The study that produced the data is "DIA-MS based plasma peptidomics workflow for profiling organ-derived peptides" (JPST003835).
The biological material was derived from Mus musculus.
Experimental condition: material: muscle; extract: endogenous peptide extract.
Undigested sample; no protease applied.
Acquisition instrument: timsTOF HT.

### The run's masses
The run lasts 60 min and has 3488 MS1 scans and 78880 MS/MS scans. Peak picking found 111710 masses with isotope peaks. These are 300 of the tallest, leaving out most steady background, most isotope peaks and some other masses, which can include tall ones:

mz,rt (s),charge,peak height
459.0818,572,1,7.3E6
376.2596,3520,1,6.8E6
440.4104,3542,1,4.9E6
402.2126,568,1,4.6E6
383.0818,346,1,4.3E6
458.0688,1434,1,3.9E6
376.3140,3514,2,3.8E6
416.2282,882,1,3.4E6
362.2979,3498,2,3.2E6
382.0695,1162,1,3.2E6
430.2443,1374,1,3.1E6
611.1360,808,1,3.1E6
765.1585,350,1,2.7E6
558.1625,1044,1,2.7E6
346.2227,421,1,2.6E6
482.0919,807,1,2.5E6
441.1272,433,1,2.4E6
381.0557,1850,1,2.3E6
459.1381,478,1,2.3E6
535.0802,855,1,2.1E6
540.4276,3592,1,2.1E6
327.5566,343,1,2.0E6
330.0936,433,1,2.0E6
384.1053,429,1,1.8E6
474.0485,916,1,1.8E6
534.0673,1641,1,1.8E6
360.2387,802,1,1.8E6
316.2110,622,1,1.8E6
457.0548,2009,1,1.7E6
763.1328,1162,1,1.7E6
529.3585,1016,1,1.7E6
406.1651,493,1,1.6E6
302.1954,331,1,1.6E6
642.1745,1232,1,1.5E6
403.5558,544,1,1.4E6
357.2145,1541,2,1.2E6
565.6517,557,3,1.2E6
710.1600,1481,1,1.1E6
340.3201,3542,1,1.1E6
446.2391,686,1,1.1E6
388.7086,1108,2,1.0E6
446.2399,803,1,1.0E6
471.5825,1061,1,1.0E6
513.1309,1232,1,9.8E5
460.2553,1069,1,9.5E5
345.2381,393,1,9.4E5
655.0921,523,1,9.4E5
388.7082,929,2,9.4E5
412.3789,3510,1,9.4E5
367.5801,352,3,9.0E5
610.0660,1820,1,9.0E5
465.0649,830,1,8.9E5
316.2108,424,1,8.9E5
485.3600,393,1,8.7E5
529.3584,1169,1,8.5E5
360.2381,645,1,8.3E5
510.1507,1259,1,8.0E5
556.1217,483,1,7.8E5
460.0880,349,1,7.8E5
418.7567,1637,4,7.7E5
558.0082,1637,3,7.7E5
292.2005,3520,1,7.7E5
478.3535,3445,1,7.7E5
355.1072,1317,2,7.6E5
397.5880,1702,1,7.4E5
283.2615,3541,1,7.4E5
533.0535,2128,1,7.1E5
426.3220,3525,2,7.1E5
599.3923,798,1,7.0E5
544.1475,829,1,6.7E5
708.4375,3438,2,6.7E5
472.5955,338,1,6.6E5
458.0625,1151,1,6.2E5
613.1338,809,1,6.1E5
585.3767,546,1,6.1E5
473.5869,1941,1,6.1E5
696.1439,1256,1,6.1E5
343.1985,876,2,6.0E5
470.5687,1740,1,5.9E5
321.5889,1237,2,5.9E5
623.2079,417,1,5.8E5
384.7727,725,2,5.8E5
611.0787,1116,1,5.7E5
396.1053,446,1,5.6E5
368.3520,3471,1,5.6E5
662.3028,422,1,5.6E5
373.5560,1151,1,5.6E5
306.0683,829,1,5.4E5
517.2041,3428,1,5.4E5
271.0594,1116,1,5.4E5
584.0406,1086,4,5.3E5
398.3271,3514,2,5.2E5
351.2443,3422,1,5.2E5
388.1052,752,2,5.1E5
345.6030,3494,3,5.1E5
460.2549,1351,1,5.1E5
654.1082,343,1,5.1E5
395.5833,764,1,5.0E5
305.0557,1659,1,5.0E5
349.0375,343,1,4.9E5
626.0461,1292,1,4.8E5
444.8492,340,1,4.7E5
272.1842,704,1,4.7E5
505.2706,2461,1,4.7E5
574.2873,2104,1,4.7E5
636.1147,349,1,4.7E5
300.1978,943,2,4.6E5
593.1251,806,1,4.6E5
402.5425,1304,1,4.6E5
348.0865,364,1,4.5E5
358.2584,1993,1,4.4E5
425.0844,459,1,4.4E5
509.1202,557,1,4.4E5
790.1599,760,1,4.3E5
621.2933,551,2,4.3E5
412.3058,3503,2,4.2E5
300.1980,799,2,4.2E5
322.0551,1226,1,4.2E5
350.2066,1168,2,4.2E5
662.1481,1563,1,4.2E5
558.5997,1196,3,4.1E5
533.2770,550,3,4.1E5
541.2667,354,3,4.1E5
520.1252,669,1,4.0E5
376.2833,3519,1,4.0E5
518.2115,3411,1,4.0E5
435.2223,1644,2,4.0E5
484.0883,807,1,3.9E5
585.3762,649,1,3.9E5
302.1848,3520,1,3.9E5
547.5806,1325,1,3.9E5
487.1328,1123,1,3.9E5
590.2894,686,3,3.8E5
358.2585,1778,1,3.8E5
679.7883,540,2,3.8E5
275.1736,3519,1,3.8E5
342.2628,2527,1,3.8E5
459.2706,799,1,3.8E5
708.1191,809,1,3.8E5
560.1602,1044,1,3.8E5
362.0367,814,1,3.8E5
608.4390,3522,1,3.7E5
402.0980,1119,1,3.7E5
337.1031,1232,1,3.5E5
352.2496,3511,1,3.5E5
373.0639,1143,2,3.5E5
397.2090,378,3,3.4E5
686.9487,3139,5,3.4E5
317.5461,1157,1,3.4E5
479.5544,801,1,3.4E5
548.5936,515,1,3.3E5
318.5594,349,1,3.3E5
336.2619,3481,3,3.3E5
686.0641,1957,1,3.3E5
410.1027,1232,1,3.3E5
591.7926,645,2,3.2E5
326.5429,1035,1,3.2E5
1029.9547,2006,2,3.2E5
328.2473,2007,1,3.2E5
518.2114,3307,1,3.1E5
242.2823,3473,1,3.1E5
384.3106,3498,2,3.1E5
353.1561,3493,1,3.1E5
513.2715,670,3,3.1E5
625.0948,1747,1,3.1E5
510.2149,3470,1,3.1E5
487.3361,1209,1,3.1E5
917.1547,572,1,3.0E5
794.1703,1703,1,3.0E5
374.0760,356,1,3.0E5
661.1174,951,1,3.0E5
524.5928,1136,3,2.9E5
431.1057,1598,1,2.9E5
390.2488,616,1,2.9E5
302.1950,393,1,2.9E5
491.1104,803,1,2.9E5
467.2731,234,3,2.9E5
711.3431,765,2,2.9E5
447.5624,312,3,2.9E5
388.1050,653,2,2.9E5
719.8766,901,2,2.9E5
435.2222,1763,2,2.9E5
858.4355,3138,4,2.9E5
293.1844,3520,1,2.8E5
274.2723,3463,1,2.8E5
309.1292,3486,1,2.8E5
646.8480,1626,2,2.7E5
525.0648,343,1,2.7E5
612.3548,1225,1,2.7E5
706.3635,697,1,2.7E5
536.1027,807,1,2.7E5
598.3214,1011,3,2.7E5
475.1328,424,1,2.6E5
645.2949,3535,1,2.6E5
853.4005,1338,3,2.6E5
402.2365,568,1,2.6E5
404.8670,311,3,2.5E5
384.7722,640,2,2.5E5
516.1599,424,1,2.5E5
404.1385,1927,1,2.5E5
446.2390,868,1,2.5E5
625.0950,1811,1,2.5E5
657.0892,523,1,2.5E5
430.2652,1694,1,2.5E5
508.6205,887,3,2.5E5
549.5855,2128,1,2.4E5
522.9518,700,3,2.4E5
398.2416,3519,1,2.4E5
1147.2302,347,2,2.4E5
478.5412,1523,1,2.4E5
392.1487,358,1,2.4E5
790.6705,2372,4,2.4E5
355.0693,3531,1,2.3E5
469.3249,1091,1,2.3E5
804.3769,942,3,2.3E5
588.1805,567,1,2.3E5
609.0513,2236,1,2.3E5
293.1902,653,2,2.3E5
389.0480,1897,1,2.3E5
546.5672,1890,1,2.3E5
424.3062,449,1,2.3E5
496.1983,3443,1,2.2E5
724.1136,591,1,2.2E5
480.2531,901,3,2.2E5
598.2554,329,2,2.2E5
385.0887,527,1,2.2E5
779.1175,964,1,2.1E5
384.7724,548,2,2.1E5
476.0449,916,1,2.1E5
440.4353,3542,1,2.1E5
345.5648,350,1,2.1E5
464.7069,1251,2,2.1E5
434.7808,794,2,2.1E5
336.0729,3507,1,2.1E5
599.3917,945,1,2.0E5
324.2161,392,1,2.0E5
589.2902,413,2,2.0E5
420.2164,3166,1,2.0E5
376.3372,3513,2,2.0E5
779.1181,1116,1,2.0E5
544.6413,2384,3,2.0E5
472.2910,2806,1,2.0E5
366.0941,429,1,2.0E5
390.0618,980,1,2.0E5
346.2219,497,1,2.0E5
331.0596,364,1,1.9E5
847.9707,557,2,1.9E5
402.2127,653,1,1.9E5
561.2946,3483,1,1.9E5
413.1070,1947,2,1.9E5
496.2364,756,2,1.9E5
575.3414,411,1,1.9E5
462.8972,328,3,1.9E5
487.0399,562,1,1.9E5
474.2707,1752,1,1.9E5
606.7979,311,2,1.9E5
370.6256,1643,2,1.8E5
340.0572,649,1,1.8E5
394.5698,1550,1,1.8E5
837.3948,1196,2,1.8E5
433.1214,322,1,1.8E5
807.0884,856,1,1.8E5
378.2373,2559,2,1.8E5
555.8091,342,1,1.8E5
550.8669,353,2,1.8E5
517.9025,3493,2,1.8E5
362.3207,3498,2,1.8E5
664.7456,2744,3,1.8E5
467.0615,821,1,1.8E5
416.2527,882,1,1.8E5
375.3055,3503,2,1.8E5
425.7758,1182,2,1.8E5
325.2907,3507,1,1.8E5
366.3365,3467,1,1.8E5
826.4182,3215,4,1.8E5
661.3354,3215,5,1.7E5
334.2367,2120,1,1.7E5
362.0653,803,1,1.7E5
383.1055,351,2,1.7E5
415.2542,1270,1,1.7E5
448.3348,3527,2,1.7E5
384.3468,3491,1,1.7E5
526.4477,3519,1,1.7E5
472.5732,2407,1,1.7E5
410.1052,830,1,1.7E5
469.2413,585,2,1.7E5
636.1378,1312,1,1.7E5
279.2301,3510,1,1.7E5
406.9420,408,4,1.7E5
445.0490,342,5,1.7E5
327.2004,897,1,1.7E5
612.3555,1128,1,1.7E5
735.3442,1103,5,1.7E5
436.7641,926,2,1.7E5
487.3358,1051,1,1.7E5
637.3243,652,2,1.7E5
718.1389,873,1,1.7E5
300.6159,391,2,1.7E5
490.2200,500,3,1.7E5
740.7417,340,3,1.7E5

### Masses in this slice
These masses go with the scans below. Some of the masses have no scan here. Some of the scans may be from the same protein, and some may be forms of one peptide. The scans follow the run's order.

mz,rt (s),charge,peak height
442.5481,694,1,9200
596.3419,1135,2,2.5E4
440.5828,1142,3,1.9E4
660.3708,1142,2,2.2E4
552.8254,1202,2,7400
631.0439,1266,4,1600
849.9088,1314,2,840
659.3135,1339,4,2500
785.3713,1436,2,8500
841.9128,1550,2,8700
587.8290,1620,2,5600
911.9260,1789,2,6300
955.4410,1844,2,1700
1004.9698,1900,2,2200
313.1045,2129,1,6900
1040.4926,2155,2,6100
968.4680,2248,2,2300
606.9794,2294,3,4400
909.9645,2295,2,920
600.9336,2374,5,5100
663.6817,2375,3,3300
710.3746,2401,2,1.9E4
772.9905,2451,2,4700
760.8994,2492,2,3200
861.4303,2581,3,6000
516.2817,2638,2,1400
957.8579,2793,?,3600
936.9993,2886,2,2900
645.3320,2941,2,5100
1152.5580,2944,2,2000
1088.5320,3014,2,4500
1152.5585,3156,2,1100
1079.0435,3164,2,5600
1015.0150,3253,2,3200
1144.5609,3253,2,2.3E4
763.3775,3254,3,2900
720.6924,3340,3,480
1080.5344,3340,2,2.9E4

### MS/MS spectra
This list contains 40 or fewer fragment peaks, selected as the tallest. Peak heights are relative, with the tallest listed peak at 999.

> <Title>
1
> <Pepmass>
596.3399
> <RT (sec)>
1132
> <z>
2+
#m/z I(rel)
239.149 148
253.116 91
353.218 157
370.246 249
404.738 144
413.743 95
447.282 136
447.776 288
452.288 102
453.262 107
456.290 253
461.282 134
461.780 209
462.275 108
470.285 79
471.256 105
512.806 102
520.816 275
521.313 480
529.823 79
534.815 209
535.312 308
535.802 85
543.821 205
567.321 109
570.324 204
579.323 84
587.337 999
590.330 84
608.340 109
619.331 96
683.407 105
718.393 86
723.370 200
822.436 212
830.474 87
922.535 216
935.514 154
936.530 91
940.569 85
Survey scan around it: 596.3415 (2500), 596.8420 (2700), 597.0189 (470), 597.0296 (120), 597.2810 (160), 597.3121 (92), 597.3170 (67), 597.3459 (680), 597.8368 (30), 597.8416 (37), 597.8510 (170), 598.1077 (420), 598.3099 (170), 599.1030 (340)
Rank 1: QKLVDKNIFS - 99%
From: Cathepsin D (Ctsd, P18242)
Ion assignments: 253.116 = y(2); 608.340 = y(5); 723.370 = y(6); 822.436 = y(7); 935.514 = y(8); 370.246 = b(3); 413.743 = b(7)++; 470.285 = b(8)++; 543.821 = b(9)++; 590.330 = y(5)-H2O; 239.149 = b(2)-H2O; 353.218 = b(3)-NH3; 452.288 = b(4)-NH3; 567.321 = b(5)-NH3; 404.738 = b(7)-H2O++; 922.535 = b(8)-NH3; 461.282 = b(8)-H2O++; 461.780 = b(8)-NH3++; 534.815 = b(9)-H2O++; 535.312 = b(9)-NH3++; 587.337 = prec-H2O++; 471.256 = int. DKNI

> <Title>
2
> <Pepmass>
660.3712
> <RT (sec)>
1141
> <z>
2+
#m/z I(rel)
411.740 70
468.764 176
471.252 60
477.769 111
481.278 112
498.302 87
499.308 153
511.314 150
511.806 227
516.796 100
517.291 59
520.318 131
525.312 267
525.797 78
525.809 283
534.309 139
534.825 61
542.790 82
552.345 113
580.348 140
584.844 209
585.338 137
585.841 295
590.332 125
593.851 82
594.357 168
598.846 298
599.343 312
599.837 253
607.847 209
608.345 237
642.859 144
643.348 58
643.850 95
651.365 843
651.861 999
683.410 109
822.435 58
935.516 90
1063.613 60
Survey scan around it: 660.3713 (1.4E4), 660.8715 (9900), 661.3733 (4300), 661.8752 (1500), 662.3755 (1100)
Against scan 1, this peptide measures about 128.06 Da heavier. Shared peaks include scan 1's y(5), y(7) and y(8). Shifted by that mass, divided by the ion's charge: that scan's b(3) to 498.302 (b(4) here), b(7)++ to 477.769 (b(8)++ here), b(8)++ to 534.309 (b(9)++ here), b(9)++ to 607.847 (b(10)++ here).
Rank 1: QQKLVDKNIFS - 99%
From: Cathepsin D (Ctsd, P18242)
Ion assignments: 608.345 = y(5); 822.435 = y(7); 935.516 = y(8); 1063.613 = y(9); 498.302 = b(4); 477.769 = b(8)++; 534.309 = b(9)++; 607.847 = b(10)++; 590.332 = y(5)-H2O; 481.278 = b(4)-NH3; 580.348 = b(5)-NH3; 411.740 = b(7)-H2O++; 468.764 = b(8)-H2O++; 525.312 = b(9)-H2O++; 525.797 = b(9)-NH3++; 598.846 = b(10)-H2O++; 651.365 = prec-H2O++; 651.861 = prec-NH3++; 471.252 = int. DKNI; 525.809 = b(9)-H2O++ isotope; 599.343 = b(10)-H2O++ isotope

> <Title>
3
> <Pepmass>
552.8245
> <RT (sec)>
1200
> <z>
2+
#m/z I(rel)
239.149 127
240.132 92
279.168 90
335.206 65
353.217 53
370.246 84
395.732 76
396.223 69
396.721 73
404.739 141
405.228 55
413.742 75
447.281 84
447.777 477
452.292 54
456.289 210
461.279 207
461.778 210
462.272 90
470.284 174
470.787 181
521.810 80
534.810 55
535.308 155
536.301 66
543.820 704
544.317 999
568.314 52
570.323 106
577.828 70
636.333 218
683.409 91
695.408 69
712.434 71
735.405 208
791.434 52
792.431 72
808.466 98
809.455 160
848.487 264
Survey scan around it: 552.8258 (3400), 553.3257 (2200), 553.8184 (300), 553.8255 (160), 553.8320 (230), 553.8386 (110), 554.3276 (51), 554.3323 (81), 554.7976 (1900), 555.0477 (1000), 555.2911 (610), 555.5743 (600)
Compared with scan 1, the neutral mass is about 87.03 Da lighter. Recurring here: that scan's b(3), b(7)++ and b(8)++. Shifted by that mass: that scan's y(6) to 636.333 (y(5) here), y(7) to 735.405 (y(6) here), y(8) to 848.487 (y(7) here).
Rank 1: QKLVDKNIF - 99%
From: Cathepsin D (Ctsd, P18242)
Ion assignments: 279.168 = y(2); 636.333 = y(5); 735.405 = y(6); 848.487 = y(7); 370.246 = b(3); 712.434 = b(6); 413.742 = b(7)++; 470.284 = b(8)++; 239.149 = b(2)-H2O; 240.132 = b(2)-NH3; 353.217 = b(3)-NH3; 695.408 = b(6)-NH3; 808.466 = b(7)-H2O; 809.455 = b(7)-NH3; 404.739 = b(7)-H2O++; 405.228 = b(7)-NH3++; 461.279 = b(8)-H2O++; 543.820 = prec-H2O++; 461.778 = b(8)-H2O++ isotope; 470.787 = b(8)++ isotope

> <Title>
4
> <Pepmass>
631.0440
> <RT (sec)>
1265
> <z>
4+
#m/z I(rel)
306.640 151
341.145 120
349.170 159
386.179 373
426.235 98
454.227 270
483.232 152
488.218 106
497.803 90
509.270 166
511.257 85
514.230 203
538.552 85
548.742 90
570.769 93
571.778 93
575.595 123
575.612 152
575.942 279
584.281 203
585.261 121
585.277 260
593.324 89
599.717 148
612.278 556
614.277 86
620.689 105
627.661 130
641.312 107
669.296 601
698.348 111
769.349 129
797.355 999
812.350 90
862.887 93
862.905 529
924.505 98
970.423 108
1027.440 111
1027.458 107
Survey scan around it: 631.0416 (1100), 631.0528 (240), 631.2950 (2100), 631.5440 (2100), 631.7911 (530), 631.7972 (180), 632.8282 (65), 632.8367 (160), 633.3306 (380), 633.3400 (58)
Rank 1: NRDPEGQPGGELMLGGTDSKYYH - 90%
From: Cathepsin D (Ctsd, P18242)
Ion assignments: 349.170 = y(5)++; 812.350 = y(6); 970.423 = y(8); 1027.440 = y(9); 514.230 = y(9)++; 570.769 = y(10)++; 862.905 = y(16)++; 575.595 = y(16)+++; 386.179 = b(3); 483.232 = b(4); 612.278 = b(5); 306.640 = b(5)++; 669.296 = b(6); 797.355 = b(7); 584.281 = a(5); 341.145 = int. PGGE; 454.227 = int. PGGEL

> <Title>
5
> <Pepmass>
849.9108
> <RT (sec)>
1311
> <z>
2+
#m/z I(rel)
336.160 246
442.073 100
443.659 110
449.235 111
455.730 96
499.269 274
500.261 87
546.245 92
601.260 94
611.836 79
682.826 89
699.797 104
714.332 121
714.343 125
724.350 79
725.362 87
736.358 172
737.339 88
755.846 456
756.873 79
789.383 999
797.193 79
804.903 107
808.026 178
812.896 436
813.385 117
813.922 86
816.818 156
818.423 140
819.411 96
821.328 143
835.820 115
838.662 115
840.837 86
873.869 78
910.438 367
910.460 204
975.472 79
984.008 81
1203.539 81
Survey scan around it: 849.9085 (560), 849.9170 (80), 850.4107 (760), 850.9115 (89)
Rank 1: LNRDPEGQPGGELM[Oxidation]LG - 90%
From: Cathepsin D (Ctsd, P18242)
Ion assignments: 336.160 = y(3); 449.235 = y(4); 789.383 = y(8); 736.358 = y(14)++; 499.269 = b(4); 725.362 = b(6); 910.438 = b(8); 455.730 = b(8)++; 755.846 = b(14)++

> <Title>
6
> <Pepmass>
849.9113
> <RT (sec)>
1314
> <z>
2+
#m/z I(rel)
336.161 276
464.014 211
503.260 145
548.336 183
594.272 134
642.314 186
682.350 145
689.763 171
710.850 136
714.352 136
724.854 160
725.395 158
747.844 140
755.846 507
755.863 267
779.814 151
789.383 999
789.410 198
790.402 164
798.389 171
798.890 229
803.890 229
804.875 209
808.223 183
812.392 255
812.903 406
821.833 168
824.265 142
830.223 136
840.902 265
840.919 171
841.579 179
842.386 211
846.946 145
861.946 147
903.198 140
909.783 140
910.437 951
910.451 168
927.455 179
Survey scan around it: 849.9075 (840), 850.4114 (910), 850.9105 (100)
The same precursor as scan 5 and at about the same time. The peaks in common include that scan's b(8), b(14)++, y(3) and y(8).
Rank 1: LNRDPEGQPGGELM[Oxidation]LG - 85%
From: Cathepsin D (Ctsd, P18242)
Ion assignments: 336.161 = y(3); 789.383 = y(8); 910.437 = b(8); 755.846 = b(14)++; 812.392 = b(15)++; 803.890 = b(15)-NH3++; 840.902 = prec-H2O++

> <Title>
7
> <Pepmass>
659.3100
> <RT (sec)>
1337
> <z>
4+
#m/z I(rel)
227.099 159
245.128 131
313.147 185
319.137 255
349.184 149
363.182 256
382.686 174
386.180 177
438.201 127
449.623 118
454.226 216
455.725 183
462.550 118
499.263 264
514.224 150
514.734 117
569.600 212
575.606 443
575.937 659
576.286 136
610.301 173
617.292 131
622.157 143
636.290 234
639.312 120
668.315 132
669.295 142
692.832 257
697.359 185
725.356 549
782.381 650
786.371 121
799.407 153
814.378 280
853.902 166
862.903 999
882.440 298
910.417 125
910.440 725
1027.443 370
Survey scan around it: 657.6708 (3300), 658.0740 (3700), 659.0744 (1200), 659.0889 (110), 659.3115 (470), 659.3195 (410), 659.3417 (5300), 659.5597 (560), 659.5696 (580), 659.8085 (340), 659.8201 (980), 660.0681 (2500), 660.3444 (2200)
Relative to scan 4, the neutral mass is about 113.06 Da heavier. Shared peaks include scan 4's y(9), y(9)++, y(16)++ and y(16)+++. Moved by the same mass, divided by the ion's charge: scan 4's b(5) to 725.356 (b(6) here), b(5)++ to 363.182 (b(6)++ here), b(7) to 910.440 (b(8) here).
Rank 1: LNRDPEGQPGGELMLGGTDSKYYH - 90%
From: Cathepsin D (Ctsd, P18242)
Ion assignments: 319.137 = y(2); 610.301 = y(4); 1027.443 = y(9); 514.224 = y(9)++; 636.290 = y(11)++; 692.832 = y(12)++; 814.378 = y(15)++; 862.903 = y(16)++; 575.606 = y(16)+++; 499.263 = b(4); 725.356 = b(6); 363.182 = b(6)++; 782.381 = b(7); 910.440 = b(8); 455.725 = b(8)++; 853.902 = y(16)-H2O++; 382.686 = b(7)-H2O++; 697.359 = a(6); 882.440 = a(8); 386.180 = int. NRD; 575.937 = y(16)+++ isotope

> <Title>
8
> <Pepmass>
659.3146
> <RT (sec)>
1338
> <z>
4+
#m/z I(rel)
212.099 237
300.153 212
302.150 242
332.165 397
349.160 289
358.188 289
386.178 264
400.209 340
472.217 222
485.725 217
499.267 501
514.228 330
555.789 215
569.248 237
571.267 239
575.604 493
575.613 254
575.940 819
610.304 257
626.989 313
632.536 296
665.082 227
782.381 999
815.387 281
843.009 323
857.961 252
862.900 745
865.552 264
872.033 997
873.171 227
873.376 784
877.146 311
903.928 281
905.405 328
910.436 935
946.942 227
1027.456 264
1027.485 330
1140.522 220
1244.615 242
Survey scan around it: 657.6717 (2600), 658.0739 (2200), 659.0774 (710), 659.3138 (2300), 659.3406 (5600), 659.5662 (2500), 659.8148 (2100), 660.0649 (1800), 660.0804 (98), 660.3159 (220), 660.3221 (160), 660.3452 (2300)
Same precursor as scan 7 and at about the same time. Shared peaks include that scan's b(4), b(7), b(8), y(4), y(9), y(9)++, y(16)++ and y(16)+++.
Rank 1: LNRDPEGQPGGELMLGGTDSKYYH - 90%
From: Cathepsin D (Ctsd, P18242)
Ion assignments: 610.304 = y(4); 485.725 = y(8)++; 1027.456 = y(9); 514.228 = y(9)++; 1140.522 = y(10); 862.900 = y(16)++; 575.604 = y(16)+++; 499.267 = b(4); 782.381 = b(7); 910.436 = b(8); 946.942 = y(18)-NH3++; 300.153 = int. GEL; 386.178 = int. NRD; 575.940 = y(16)+++ isotope

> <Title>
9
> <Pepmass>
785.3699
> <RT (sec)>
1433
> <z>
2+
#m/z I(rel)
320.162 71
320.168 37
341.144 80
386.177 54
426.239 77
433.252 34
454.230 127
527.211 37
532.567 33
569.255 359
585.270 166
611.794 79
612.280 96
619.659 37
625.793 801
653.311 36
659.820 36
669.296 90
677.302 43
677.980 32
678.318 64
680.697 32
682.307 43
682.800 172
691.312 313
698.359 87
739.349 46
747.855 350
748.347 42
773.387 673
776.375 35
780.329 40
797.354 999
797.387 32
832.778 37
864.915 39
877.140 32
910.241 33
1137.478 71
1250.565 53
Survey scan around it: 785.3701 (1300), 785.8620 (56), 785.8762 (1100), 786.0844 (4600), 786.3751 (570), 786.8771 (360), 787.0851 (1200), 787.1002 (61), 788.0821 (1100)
Relative to scan 4, the neutral mass is about 951.42 Da lighter. Shared peaks include that scan's b(3), b(5), b(6) and b(7).
Rank 1: NRDPEGQPGGELMLG - 99%
From: Cathepsin D (Ctsd, P18242)
Ion assignments: 320.162 = y(3); 433.252 = y(4); 773.387 = y(8); 386.177 = b(3); 612.280 = b(5); 669.296 = b(6); 797.354 = b(7); 1137.478 = b(11); 569.255 = b(11)++; 1250.565 = b(12); 625.793 = b(12)++; 691.312 = b(13)++; 747.855 = b(14)++; 780.329 = b(7)-NH3; 682.307 = b(13)-H2O++; 682.800 = b(13)-NH3++; 739.349 = b(14)-NH3++; 776.375 = prec-H2O++; 341.144 = int. PGGE; 454.230 = int. PGGEL; 585.270 = int. PGGELM

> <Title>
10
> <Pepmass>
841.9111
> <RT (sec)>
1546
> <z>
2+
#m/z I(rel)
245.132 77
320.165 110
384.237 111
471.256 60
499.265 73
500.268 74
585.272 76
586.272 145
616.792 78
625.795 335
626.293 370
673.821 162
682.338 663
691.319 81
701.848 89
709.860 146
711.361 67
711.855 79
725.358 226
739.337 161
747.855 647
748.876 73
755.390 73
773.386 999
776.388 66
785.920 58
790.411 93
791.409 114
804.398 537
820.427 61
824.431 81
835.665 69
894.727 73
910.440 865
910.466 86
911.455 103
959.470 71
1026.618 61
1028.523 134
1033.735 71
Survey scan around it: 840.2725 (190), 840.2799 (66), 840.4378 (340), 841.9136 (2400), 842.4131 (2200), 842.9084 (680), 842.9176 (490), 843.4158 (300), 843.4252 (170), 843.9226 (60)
Relative to scan 5, this peptide measures about 16.00 Da lighter. The peaks in common include scan 5's b(4), b(6) and b(8). Moved by the same mass, divided by the ion's charge: scan 5's b(14)++ to 747.855, y(3) to 320.165, y(8) to 773.386.
Rank 1: LNRDPEGQPGGELMLG - 99%
From: Cathepsin D (Ctsd, P18242)
Ion assignments: 320.165 = y(3); 773.386 = y(8); 384.237 = b(3); 499.265 = b(4); 725.358 = b(6); 910.440 = b(8); 625.795 = b(12)++; 682.338 = b(13)++; 747.855 = b(14)++; 804.398 = b(15)++; 616.792 = b(12)-H2O++; 673.821 = b(13)-NH3++; 739.337 = b(14)-NH3++; 245.132 = int. LM; 585.272 = int. PGGELM; 626.293 = b(12)++ isotope

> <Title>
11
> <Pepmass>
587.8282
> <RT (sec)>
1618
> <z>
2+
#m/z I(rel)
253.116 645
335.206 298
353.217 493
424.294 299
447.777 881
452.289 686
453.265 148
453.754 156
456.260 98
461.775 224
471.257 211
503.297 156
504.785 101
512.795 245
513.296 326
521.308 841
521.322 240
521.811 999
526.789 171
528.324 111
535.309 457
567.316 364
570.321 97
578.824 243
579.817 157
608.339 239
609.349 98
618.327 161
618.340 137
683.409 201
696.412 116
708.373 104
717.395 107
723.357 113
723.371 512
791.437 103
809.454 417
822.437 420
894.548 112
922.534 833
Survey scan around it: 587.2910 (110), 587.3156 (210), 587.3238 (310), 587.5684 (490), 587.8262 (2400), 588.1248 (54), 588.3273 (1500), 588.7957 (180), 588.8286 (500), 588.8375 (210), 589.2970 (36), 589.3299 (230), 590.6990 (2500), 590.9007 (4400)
Relative to scan 1, the neutral mass is about 17.02 Da lighter. The peaks in common include that scan's y(2), y(5), y(6) and y(7). Moved by the same mass, divided by the ion's charge: scan 1's b(3) to 353.217, b(8)++ to 461.775, b(9)++ to 535.309.
Rank 1: [Gln->pyro-Glu]-QKLVDKNIFS - 99%
From: Cathepsin D (Ctsd, P18242)
Ion assignments: 253.116 = y(2); 608.339 = y(5); 723.371 = y(6); 822.437 = y(7); 353.217 = b(3); 452.289 = b(4); 567.316 = b(5); 809.454 = b(7); 922.534 = b(8); 461.775 = b(8)++; 535.309 = b(9)++; 335.206 = b(3)-H2O; 791.437 = b(7)-H2O; 453.265 = b(8)-NH3++; 526.789 = b(9)-NH3++; 424.294 = a(4); 894.548 = a(8); 578.824 = prec-H2O++; 471.257 = int. DKNI; 503.297 = int. KNIF

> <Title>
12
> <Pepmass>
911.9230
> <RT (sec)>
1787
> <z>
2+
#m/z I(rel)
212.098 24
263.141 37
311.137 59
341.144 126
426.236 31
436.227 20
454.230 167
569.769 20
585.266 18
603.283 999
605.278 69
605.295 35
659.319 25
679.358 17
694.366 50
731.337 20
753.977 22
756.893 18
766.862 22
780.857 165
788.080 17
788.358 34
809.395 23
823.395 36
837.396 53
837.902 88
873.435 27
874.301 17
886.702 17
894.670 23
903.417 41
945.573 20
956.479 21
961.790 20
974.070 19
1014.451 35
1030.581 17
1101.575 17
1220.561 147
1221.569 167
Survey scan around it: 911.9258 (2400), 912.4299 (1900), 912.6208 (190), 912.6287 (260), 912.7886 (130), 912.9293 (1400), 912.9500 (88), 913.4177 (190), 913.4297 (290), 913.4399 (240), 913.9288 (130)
Rank 1: FYLNRDPEGQPGGELM - 99%
From: Cathepsin D (Ctsd, P18242)
Ion assignments: 263.141 = y(2); 603.283 = y(6); 731.337 = y(7); 788.358 = y(8); 1014.451 = y(10); 311.137 = b(2); 694.366 = b(5); 809.395 = b(6); 1220.561 = b(10); 659.319 = b(11)++; 780.857 = b(14)++; 837.396 = b(15)++; 585.266 = y(6)-H2O; 903.417 = prec-NH3++; 341.144 = int. PGGE; 454.230 = int. PGGEL; 837.902 = b(15)++ isotope; 1221.569 = b(10) isotope

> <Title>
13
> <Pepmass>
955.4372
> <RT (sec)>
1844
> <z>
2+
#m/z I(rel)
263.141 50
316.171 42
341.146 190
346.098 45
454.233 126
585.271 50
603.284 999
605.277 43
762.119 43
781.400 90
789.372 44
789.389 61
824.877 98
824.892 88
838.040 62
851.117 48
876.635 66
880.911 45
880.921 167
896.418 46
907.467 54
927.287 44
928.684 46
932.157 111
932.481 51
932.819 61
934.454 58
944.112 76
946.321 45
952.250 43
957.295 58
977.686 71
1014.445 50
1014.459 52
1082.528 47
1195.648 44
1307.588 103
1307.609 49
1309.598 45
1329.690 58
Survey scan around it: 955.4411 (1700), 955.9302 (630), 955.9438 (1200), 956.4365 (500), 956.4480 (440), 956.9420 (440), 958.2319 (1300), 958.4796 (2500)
Against scan 12, this peptide measures about 87.03 Da heavier. Shared peaks include that scan's y(2), y(6) and y(10). Shifted by that mass, divided by the ion's charge: that scan's b(5) to 781.400 (b(6) here), b(6) to 896.418 (b(7) here), b(10) to 1307.609 (b(11) here), b(15)++ to 880.911 (b(16)++ here).
Rank 1: SFYLNRDPEGQPGGELM - 90%
From: Cathepsin D (Ctsd, P18242)
Ion assignments: 263.141 = y(2); 603.284 = y(6); 1014.459 = y(10); 781.400 = b(6); 896.418 = b(7); 1307.609 = b(11); 880.911 = b(16)++; 585.271 = y(6)-H2O; 341.146 = int. PGGE; 454.233 = int. PGGEL

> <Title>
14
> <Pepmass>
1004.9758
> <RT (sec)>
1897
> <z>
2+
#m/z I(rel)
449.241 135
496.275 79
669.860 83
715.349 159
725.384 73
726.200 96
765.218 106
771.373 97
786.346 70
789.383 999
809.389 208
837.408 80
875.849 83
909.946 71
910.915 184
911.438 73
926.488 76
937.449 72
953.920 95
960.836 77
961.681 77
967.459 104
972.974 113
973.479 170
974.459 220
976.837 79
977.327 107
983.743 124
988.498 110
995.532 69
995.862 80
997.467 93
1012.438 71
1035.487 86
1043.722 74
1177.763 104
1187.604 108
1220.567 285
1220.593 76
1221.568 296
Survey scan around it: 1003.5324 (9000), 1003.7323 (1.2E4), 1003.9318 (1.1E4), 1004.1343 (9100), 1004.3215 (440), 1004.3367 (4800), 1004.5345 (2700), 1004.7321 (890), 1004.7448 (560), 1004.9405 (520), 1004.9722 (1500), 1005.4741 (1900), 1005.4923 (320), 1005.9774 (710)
Compared with scan 6, the neutral mass is about 310.13 Da heavier. The peaks in common include that scan's y(8). Shifted by that mass, divided by the ion's charge: scan 6's b(8) to 1220.567 (b(10) here), b(14)++ to 910.915 (b(16)++ here), b(15)++ to 967.459 (b(17)++ here).
Rank 1: FYLNRDPEGQPGGELM[Oxidation]LG - 90%
From: Cathepsin D (Ctsd, P18242)
Ion assignments: 449.241 = y(4); 789.383 = y(8); 974.459 = y(10); 809.389 = b(6); 1035.487 = b(8); 1220.567 = b(10); 910.915 = b(16)++; 967.459 = b(17)++; 725.384 = y(8)-CH4SO; 771.373 = y(8)-H2O; 972.974 = prec-CH4SO++; 973.479 = prec-CH4SO++ isotope; 1221.568 = b(10) isotope

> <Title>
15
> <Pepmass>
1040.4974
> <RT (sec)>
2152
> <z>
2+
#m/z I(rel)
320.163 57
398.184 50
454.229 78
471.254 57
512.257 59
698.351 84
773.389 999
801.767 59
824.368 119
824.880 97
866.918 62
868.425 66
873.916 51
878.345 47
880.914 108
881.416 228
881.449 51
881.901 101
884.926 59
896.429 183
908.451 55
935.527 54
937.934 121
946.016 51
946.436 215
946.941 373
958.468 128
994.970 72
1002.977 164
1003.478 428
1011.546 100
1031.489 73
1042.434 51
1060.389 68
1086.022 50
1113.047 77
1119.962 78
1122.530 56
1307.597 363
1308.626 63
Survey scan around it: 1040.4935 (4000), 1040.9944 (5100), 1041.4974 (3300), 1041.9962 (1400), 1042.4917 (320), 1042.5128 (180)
Against scan 13, this peptide measures about 170.12 Da heavier. Shared peaks include that scan's b(7), b(11) and b(16)++. Shifted by that mass: scan 13's y(6) to 773.389 (y(8) here).
Rank 1: SFYLNRDPEGQPGGELMLG - 90%
From: Cathepsin D (Ctsd, P18242)
Ion assignments: 320.163 = y(3); 773.389 = y(8); 958.468 = y(10); 896.429 = b(7); 1122.530 = b(9); 1307.597 = b(11); 824.368 = b(15)++; 880.914 = b(16)++; 946.436 = b(17)++; 1002.977 = b(18)++; 937.934 = b(17)-NH3++; 1031.489 = prec-H2O++; 454.229 = int. PGGEL; 881.416 = b(16)++ isotope; 946.941 = b(17)++ isotope

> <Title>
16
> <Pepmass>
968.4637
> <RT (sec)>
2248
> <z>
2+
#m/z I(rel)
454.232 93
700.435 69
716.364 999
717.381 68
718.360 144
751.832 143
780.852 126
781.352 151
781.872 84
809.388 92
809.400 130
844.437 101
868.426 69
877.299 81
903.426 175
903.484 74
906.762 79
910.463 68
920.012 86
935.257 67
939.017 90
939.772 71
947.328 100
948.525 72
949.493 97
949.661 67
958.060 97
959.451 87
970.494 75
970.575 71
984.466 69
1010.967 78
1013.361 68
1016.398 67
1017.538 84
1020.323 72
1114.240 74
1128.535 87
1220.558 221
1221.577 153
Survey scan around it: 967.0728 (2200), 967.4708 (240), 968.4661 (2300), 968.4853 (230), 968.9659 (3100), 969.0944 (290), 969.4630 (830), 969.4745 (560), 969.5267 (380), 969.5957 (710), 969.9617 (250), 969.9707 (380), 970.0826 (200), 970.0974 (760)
Relative to scan 12, the neutral mass is about 113.08 Da heavier. Shared peaks include that scan's b(6), b(10) and b(14)++. Shifted by that mass: that scan's y(6) to 716.364 (y(7) here).
Rank 1: FYLNRDPEGQPGGELML - 90%
From: Cathepsin D (Ctsd, P18242)
Ion assignments: 716.364 = y(7); 809.388 = b(6); 1220.558 = b(10); 780.852 = b(14)++; 959.451 = prec-H2O++; 781.352 = b(14)++ isotope

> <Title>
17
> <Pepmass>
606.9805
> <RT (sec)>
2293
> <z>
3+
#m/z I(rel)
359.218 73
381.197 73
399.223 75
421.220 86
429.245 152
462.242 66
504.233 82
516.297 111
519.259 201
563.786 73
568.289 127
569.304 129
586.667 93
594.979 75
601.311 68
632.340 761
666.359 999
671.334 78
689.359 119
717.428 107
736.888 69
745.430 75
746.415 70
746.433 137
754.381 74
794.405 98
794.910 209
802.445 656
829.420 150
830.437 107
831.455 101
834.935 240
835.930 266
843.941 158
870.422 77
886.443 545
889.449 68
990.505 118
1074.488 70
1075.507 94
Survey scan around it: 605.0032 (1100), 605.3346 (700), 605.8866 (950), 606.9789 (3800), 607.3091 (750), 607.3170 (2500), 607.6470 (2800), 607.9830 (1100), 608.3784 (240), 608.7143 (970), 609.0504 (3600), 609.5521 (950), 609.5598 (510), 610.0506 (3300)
Rank 1: AKFDGILGMGYPHISVN - 99%
From: Cathepsin D (Ctsd, P18242)
Ion assignments: 569.304 = y(5); 666.359 = y(6); 829.420 = y(7); 886.443 = y(8); 1074.488 = y(10); 462.242 = b(4); 519.259 = b(5); 632.340 = b(6); 745.430 = b(7); 802.445 = b(8); 990.505 = b(10); 794.405 = b(15)++; 843.941 = b(16)++; 568.289 = b(11)-H2O++; 834.935 = b(16)-H2O++; 717.428 = a(7); 601.311 = prec-NH3+++; 399.223 = int. DGIL

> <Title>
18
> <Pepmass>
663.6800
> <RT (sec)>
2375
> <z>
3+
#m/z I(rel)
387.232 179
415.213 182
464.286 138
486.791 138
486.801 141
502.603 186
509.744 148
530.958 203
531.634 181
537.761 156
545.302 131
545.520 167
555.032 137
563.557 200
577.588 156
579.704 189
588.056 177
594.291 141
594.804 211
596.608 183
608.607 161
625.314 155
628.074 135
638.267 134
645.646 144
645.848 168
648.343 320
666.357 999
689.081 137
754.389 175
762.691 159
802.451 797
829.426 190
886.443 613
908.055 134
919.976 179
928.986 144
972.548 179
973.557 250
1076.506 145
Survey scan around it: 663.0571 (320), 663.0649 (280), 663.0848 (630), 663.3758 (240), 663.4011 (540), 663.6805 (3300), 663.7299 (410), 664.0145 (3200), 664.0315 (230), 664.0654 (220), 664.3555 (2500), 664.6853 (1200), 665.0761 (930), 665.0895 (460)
Relative to scan 17, this peptide measures about 170.10 Da heavier. Recurring here: that scan's y(6), y(7) and y(8). Moved by the same mass, divided by the ion's charge: that scan's b(6) to 802.451 (b(8) here), b(8) to 972.548 (b(10) here), b(16)++ to 928.986 (b(18)++ here).
Rank 1: VAAKFDGILGMGYPHISVN - 90%
From: Cathepsin D (Ctsd, P18242)
Ion assignments: 666.357 = y(6); 829.426 = y(7); 415.213 = y(7)++; 886.443 = y(8); 537.761 = y(10)++; 594.291 = y(11)++; 802.451 = b(8); 972.548 = b(10); 928.986 = b(18)++; 648.343 = y(6)-H2O; 919.976 = b(18)-H2O++

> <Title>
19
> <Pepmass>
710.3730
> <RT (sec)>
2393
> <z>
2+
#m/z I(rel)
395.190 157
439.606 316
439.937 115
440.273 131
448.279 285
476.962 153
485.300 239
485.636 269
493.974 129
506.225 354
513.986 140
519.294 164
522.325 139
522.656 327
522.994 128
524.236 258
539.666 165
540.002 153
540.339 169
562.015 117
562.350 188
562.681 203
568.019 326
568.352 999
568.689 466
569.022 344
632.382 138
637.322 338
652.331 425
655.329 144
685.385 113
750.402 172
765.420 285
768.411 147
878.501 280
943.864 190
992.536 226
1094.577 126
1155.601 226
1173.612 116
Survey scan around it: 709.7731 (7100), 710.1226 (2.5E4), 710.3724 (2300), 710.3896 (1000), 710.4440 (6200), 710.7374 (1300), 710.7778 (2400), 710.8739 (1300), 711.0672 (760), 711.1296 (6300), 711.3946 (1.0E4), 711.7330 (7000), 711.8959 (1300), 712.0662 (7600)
Rank 1: EPVSELLKNYLD - 99%
From: Cathepsin D (Ctsd, P18242)
Ion assignments: 524.236 = y(4); 652.331 = y(5); 765.420 = y(6); 878.501 = y(7); 1094.577 = y(9); 655.329 = b(6); 768.411 = b(7); 1173.612 = b(10); 506.225 = y(4)-H2O; 395.190 = b(4)-H2O; 637.322 = b(6)-H2O; 750.402 = b(7)-H2O; 992.536 = b(9)-H2O; 1155.601 = b(10)-H2O; 519.294 = int. LKNY

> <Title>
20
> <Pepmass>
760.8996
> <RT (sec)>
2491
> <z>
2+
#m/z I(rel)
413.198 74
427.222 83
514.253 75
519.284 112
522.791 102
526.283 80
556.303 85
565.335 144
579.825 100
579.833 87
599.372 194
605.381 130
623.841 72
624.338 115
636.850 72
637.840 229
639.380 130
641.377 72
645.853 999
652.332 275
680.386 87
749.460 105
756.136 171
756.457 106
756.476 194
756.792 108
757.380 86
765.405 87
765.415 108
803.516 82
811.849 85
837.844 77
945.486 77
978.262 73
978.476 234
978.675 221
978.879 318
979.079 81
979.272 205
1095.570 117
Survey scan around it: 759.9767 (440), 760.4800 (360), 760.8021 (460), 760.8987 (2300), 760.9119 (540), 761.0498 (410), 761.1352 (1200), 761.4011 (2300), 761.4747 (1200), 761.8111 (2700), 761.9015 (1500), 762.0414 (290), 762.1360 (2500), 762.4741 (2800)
Rank 1: TEPVSELLKNYLD - 99%
From: Cathepsin D (Ctsd, P18242)
Ion assignments: 652.332 = y(5); 765.415 = y(6); 645.853 = y(11)++; 427.222 = b(4); 514.253 = b(5); 556.303 = b(10)++; 637.840 = b(11)++; 636.850 = y(11)-H2O++

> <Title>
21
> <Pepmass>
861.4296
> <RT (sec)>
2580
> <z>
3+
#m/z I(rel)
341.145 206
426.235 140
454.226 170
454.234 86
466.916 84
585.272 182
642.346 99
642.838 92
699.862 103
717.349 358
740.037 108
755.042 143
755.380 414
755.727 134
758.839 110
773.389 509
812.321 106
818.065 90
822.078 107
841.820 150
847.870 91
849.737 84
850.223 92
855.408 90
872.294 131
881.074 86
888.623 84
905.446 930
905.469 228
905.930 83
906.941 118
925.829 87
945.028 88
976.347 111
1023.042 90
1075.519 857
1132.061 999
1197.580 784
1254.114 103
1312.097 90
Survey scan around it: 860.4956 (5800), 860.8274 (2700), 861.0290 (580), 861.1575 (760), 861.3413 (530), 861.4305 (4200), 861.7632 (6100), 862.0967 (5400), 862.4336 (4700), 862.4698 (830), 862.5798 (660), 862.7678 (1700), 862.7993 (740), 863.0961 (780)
Relative to scan 15, this peptide measures about 502.29 Da heavier. The peaks in common include that scan's y(8). Moved by the same mass, divided by the ion's charge: that scan's b(15)++ to 1075.519 (b(19)++ here), b(16)++ to 1132.061 (b(20)++ here), b(17)++ to 1197.580 (b(21)++ here), b(18)++ to 1254.114 (b(22)++ here).
Rank 1: KNIFSFYLNRDPEGQPGGELMLG - 90%
From: Cathepsin D (Ctsd, P18242)
Ion assignments: 773.389 = y(8); 642.346 = b(10)++; 699.862 = b(11)++; 905.446 = b(15)++; 1075.519 = b(19)++; 1132.061 = b(20)++; 1197.580 = b(21)++; 1254.114 = b(22)++; 755.380 = y(8)-H2O; 341.145 = int. PGGE; 454.226 = int. PGGEL; 585.272 = int. PGGELM

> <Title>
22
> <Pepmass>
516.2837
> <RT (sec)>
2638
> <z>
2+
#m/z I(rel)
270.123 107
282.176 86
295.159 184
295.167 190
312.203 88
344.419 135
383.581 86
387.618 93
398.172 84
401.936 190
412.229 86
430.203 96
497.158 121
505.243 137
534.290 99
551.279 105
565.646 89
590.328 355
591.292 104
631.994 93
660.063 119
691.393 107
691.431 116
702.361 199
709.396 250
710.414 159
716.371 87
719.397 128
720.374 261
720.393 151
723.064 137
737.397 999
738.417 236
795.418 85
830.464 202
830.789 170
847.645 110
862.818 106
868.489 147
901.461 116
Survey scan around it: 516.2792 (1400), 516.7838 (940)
Rank 1: KNIFSFYL - 35%
From: Cathepsin D (Ctsd, P18242), if the peptide is right
Ion assignments: 295.167 = y(2); 590.328 = b(5); 737.397 = b(6); 719.397 = b(6)-H2O; 720.374 = b(6)-NH3; 398.172 = int. SFY

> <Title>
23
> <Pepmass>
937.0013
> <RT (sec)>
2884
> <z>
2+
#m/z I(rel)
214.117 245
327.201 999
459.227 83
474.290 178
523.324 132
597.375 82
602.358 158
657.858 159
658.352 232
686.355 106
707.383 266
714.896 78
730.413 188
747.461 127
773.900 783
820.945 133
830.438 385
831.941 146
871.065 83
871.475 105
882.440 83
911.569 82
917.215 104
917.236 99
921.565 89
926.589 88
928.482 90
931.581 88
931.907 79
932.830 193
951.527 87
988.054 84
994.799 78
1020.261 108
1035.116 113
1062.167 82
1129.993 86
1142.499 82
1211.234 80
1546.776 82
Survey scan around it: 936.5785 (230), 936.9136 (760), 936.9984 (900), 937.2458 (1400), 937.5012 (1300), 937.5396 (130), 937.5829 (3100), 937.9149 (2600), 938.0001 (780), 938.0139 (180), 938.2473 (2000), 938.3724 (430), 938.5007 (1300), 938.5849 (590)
Rank 1: NVLPVFDNLMQQKLVD - 90%
From: Cathepsin D (Ctsd, P18242)
Ion assignments: 474.290 = y(4); 602.358 = y(5); 730.413 = y(6); 1546.776 = y(13); 773.900 = y(13)++; 830.438 = y(14)++; 214.117 = b(2); 327.201 = b(3); 523.324 = b(5); 820.945 = b(14)++; 871.475 = y(15)-NH3++; 882.440 = b(8)-NH3; 928.482 = prec-NH3++

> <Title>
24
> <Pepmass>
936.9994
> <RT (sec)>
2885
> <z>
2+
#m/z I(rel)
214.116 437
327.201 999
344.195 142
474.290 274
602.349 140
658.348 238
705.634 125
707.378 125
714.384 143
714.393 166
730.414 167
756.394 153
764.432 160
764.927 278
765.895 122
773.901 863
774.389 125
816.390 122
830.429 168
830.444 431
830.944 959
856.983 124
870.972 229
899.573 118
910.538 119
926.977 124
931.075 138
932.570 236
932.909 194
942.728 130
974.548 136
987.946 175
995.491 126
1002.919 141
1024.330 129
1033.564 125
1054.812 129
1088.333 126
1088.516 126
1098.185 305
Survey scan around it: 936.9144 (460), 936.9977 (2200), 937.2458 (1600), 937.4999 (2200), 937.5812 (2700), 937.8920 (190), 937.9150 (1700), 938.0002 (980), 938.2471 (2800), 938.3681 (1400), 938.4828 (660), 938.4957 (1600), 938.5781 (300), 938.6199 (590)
The same precursor as scan 23 and at about the same time. Recurring here: scan 23's b(2), b(3), y(4), y(5), y(6), y(13)++ and y(14)++.
Rank 1: NVLPVFDNLMQQKLVD - 90%
From: Cathepsin D (Ctsd, P18242)
Ion assignments: 474.290 = y(4); 602.349 = y(5); 730.414 = y(6); 974.548 = y(8); 773.901 = y(13)++; 830.444 = y(14)++; 214.116 = b(2); 327.201 = b(3); 870.972 = y(15)-H2O++; 344.195 = int. PVF

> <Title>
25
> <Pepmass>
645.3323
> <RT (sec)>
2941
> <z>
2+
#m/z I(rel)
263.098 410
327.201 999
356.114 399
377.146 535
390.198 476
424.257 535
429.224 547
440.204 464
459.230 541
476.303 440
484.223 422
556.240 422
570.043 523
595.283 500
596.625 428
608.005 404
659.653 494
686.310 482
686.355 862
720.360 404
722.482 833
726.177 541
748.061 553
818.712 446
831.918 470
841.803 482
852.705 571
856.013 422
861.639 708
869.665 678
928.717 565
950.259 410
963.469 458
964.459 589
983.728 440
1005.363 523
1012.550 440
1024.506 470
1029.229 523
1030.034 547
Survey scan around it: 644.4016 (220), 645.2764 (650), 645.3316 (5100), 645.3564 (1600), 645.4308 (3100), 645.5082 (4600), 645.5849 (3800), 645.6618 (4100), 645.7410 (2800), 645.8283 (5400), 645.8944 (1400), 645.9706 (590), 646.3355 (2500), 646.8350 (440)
Rank 1: NVLPVFDNLMQ - 90%
From: Cathepsin D (Ctsd, P18242)
Ion assignments: 963.469 = y(8); 327.201 = b(3); 424.257 = b(4); 1012.550 = b(9)

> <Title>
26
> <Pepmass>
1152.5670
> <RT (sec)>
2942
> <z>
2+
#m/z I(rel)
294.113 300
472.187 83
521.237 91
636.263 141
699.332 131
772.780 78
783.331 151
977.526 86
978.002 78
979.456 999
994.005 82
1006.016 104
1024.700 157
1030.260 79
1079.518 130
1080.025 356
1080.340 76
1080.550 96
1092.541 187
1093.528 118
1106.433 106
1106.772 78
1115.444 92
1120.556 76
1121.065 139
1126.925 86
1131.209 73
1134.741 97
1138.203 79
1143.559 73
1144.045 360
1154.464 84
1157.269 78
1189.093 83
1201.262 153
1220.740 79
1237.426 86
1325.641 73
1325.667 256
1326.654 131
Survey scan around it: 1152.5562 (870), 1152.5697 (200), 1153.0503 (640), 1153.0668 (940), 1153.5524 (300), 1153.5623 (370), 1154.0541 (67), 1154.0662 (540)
Rank 1: MGYPHISVNNVLPVFDNLM[Oxidation]Q - 90%
From: Cathepsin D (Ctsd, P18242)
Ion assignments: 294.113 = y(2); 521.237 = y(4); 636.263 = y(5); 783.331 = y(6); 979.456 = y(8); 1092.541 = y(9); 699.332 = b(6); 1325.667 = b(12); 1006.016 = b(18)++; 1079.518 = b(19)++; 1120.556 = prec-CH4SO++; 1143.559 = prec-H2O++; 1144.045 = prec-NH3++; 1121.065 = prec-CH4SO++ isotope

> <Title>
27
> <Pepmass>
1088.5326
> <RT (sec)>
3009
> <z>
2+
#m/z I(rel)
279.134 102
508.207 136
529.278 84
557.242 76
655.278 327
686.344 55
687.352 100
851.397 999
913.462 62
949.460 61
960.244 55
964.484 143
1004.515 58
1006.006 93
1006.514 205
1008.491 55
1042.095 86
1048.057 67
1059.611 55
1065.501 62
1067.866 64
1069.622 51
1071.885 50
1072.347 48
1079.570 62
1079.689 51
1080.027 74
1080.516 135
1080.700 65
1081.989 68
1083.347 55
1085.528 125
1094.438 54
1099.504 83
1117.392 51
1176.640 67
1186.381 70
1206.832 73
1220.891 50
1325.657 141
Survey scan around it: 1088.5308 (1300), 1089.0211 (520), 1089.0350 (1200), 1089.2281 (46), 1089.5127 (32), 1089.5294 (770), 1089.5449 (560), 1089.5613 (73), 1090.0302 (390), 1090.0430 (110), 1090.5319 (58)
Relative to scan 26, this peptide measures about 128.07 Da lighter. Shared peaks include that scan's b(12) and b(18)++. Shifted by that mass: scan 26's y(5) to 508.207 (y(4) here), y(6) to 655.278 (y(5) here), y(8) to 851.397 (y(7) here), y(9) to 964.484 (y(8) here).
Rank 1: MGYPHISVNNVLPVFDNLM[Oxidation] - 90%
From: Cathepsin D (Ctsd, P18242)
Ion assignments: 279.134 = y(2); 508.207 = y(4); 655.278 = y(5); 851.397 = y(7); 964.484 = y(8); 1325.657 = b(12); 949.460 = b(17)++; 1006.006 = b(18)++; 1080.027 = prec-NH3++; 1006.514 = b(18)++ isotope

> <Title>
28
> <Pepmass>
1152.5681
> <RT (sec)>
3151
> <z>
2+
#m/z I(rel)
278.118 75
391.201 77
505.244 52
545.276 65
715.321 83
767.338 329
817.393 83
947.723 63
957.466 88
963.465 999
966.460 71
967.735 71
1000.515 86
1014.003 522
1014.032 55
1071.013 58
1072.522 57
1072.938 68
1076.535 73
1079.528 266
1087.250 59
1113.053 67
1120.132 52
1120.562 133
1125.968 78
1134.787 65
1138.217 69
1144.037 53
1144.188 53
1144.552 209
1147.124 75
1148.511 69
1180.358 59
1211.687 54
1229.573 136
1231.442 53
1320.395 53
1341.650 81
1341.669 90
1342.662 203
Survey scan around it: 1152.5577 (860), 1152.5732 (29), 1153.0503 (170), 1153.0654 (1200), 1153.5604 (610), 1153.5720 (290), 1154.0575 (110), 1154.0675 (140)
Rank 1: M[Oxidation]GYPHISVNNVLPVFDNLMQ - 90%
From: Cathepsin D (Ctsd, P18242)
Ion assignments: 278.118 = y(2); 391.201 = y(3); 505.244 = y(4); 767.338 = y(6); 963.465 = y(8); 1076.535 = y(9); 715.321 = b(6); 1341.669 = b(12); 957.466 = b(17)++; 1014.003 = b(18)++; 1079.528 = b(19)++; 1071.013 = b(19)-NH3++; 1120.562 = prec-CH4SO++; 1144.037 = prec-NH3++

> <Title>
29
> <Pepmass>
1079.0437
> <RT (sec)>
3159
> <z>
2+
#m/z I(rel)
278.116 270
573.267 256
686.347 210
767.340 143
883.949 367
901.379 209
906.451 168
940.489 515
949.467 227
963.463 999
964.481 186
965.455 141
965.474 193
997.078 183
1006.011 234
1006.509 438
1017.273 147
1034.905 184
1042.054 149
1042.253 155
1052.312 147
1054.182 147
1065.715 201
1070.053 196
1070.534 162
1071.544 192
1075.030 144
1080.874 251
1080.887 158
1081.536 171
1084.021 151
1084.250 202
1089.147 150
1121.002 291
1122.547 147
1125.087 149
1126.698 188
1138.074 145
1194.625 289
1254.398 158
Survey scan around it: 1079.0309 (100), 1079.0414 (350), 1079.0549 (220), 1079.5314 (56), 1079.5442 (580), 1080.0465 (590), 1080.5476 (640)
Compared with scan 28, this peptide measures about 147.05 Da lighter. Recurring here: scan 28's y(2), y(6) and y(8). Moved by the same mass, divided by the ion's charge: that scan's b(12) to 1194.625 (b(11) here), b(17)++ to 883.949 (b(16)++ here), b(18)++ to 940.489 (b(17)++ here), b(19)++ to 1006.011 (b(18)++ here).
Rank 1: GYPHISVNNVLPVFDNLMQ - 90%
From: Cathepsin D (Ctsd, P18242)
Ion assignments: 278.116 = y(2); 767.340 = y(6); 963.463 = y(8); 1081.536 = b(10); 1194.625 = b(11); 883.949 = b(16)++; 940.489 = b(17)++; 1006.011 = b(18)++; 965.455 = b(9)-NH3; 1070.534 = prec-NH3++; 573.267 = int. PVFDN; 686.347 = int. PVFDNL; 1006.509 = b(18)++ isotope

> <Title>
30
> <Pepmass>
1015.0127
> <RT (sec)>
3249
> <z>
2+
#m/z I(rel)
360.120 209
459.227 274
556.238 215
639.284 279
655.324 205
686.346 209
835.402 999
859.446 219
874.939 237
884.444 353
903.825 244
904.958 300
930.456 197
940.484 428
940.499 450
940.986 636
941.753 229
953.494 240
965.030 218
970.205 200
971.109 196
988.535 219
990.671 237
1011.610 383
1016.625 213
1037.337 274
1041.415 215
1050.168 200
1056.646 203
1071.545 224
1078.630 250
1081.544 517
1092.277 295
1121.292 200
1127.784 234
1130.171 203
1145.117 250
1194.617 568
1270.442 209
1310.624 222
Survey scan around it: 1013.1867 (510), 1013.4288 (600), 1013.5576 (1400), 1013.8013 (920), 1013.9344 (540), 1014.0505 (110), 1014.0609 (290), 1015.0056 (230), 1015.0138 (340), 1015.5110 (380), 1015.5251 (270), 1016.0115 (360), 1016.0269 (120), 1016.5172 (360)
Against scan 29, this peptide measures about 128.06 Da lighter. The peaks in common include that scan's b(10), b(11) and b(17)++. Shifted by that mass: that scan's y(6) to 639.284 (y(5) here), y(8) to 835.402 (y(7) here).
Rank 1: GYPHISVNNVLPVFDNLM - 90%
From: Cathepsin D (Ctsd, P18242)
Ion assignments: 639.284 = y(5); 835.402 = y(7); 904.958 = y(16)++; 655.324 = b(6); 1081.544 = b(10); 1194.617 = b(11); 940.484 = b(17)++; 874.939 = b(16)-H2O++; 459.227 = int. PVFD; 940.986 = b(17)++ isotope

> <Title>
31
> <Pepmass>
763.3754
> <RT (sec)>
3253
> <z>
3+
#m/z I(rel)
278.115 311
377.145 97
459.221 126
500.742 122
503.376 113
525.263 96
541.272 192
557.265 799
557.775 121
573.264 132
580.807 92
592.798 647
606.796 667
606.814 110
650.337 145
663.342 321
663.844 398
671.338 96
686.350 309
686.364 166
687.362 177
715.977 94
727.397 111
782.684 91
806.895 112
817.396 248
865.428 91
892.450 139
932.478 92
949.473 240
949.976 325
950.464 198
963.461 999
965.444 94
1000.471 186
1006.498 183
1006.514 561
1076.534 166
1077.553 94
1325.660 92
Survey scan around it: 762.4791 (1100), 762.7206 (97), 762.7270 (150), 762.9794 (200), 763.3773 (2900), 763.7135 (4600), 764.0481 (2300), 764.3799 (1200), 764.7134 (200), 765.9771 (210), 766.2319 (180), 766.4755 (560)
Against scan 26, this peptide measures about 16.02 Da lighter. Shared peaks include that scan's b(12). Shifted by that mass: scan 26's y(8) to 963.461, y(9) to 1076.534.
Rank 1: MGYPHISVNNVLPVFDNLMQ - 90%
From: Cathepsin D (Ctsd, P18242)
Ion assignments: 278.115 = y(2); 963.461 = y(8); 1076.534 = y(9); 557.265 = b(10)++; 606.796 = b(11)++; 1325.660 = b(12); 663.342 = b(12)++; 892.450 = b(16)++; 949.473 = b(17)++; 377.145 = int. FDN; 459.221 = int. PVFD; 573.264 = int. PVFDN; 686.350 = int. PVFDNL; 663.844 = b(12)++ isotope; 949.976 = b(17)++ isotope

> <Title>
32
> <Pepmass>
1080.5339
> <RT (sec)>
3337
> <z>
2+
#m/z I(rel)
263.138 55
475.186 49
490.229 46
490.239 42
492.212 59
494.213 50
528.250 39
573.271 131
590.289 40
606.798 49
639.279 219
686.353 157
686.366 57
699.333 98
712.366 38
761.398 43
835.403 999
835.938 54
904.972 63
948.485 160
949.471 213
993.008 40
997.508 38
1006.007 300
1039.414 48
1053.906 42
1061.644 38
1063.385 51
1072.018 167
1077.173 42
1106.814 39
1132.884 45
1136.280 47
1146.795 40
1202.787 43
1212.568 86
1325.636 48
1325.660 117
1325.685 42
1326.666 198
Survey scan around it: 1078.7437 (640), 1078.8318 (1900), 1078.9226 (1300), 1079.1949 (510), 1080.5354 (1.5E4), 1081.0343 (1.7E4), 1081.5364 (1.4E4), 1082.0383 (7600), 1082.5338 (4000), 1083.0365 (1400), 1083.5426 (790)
Relative to scan 27, this peptide measures about 16.00 Da lighter. Recurring here: scan 27's b(12), b(17)++ and b(18)++. Shifted by that mass: scan 27's y(2) to 263.138, y(4) to 492.212, y(5) to 639.279, y(7) to 835.403, y(8) to 948.485.
Rank 1: MGYPHISVNNVLPVFDNLM - 90%
From: Cathepsin D (Ctsd, P18242)
Ion assignments: 263.138 = y(2); 492.212 = y(4); 639.279 = y(5); 835.403 = y(7); 948.485 = y(8); 904.972 = y(16)++; 699.333 = b(6); 1212.568 = b(11); 606.798 = b(11)++; 1325.660 = b(12); 761.398 = b(14)++; 949.471 = b(17)++; 1006.007 = b(18)++; 475.186 = y(4)-NH3; 997.508 = b(18)-NH3++; 1072.018 = prec-NH3++; 490.229 = int. FDNL; 573.271 = int. PVFDN; 686.353 = int. PVFDNL

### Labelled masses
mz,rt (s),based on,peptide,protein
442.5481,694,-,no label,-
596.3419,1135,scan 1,QKLVDKNIFS,Ctsd
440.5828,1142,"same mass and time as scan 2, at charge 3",QQKLVDKNIFS,Ctsd
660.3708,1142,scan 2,QQKLVDKNIFS,Ctsd
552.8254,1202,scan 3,QKLVDKNIF,Ctsd
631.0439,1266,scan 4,NRDPEGQPGGELMLGGTDSKYYH,Ctsd
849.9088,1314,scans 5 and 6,LNRDPEGQPGGELM[Oxidation]LG,Ctsd
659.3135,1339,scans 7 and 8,LNRDPEGQPGGELMLGGTDSKYYH,Ctsd
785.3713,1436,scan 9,NRDPEGQPGGELMLG,Ctsd
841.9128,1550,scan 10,LNRDPEGQPGGELMLG,Ctsd
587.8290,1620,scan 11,[Gln->pyro-Glu]-QKLVDKNIFS,Ctsd
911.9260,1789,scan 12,FYLNRDPEGQPGGELM,Ctsd
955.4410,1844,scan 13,SFYLNRDPEGQPGGELM,Ctsd
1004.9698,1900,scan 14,FYLNRDPEGQPGGELM[Oxidation]LG,Ctsd
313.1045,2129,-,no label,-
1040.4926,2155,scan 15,SFYLNRDPEGQPGGELMLG,Ctsd
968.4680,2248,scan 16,FYLNRDPEGQPGGELML,Ctsd
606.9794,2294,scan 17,AKFDGILGMGYPHISVN,Ctsd
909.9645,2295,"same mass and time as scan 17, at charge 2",AKFDGILGMGYPHISVN,Ctsd
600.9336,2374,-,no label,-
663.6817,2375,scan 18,VAAKFDGILGMGYPHISVN,Ctsd
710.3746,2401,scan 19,EPVSELLKNYLD,Ctsd
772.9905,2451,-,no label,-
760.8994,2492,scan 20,TEPVSELLKNYLD,Ctsd
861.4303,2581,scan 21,KNIFSFYLNRDPEGQPGGELMLG,Ctsd
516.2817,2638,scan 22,KNIFSFYL (only a guess),"Ctsd, if the peptide is right"
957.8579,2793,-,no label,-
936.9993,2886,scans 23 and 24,NVLPVFDNLMQQKLVD,Ctsd
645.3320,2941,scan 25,NVLPVFDNLMQ,Ctsd
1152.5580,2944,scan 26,MGYPHISVNNVLPVFDNLM[Oxidation]Q,Ctsd
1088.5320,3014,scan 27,MGYPHISVNNVLPVFDNLM[Oxidation],Ctsd
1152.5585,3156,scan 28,M[Oxidation]GYPHISVNNVLPVFDNLMQ,Ctsd
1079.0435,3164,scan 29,GYPHISVNNVLPVFDNLMQ,Ctsd
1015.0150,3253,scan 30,GYPHISVNNVLPVFDNLM,Ctsd
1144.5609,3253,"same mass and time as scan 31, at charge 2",MGYPHISVNNVLPVFDNLMQ,Ctsd
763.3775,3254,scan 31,MGYPHISVNNVLPVFDNLMQ,Ctsd
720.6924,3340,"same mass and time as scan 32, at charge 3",MGYPHISVNNVLPVFDNLM,Ctsd
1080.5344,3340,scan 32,MGYPHISVNNVLPVFDNLM,Ctsd

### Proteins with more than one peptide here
- Scans 1, 2, 3, 4, 5, 6, 7, 8, 9, 10, 11, 12, 13, 14, 15, 16, 17, 18, 19, 20, 21, 23, 24, 25, 26, 27, 28, 29, 30, 31 and 32: 23 peptides of Cathepsin D (Ctsd, P18242). These scans cover residues 64-76 and 189-254 of its 410 residues. Scan 22 may belong here too.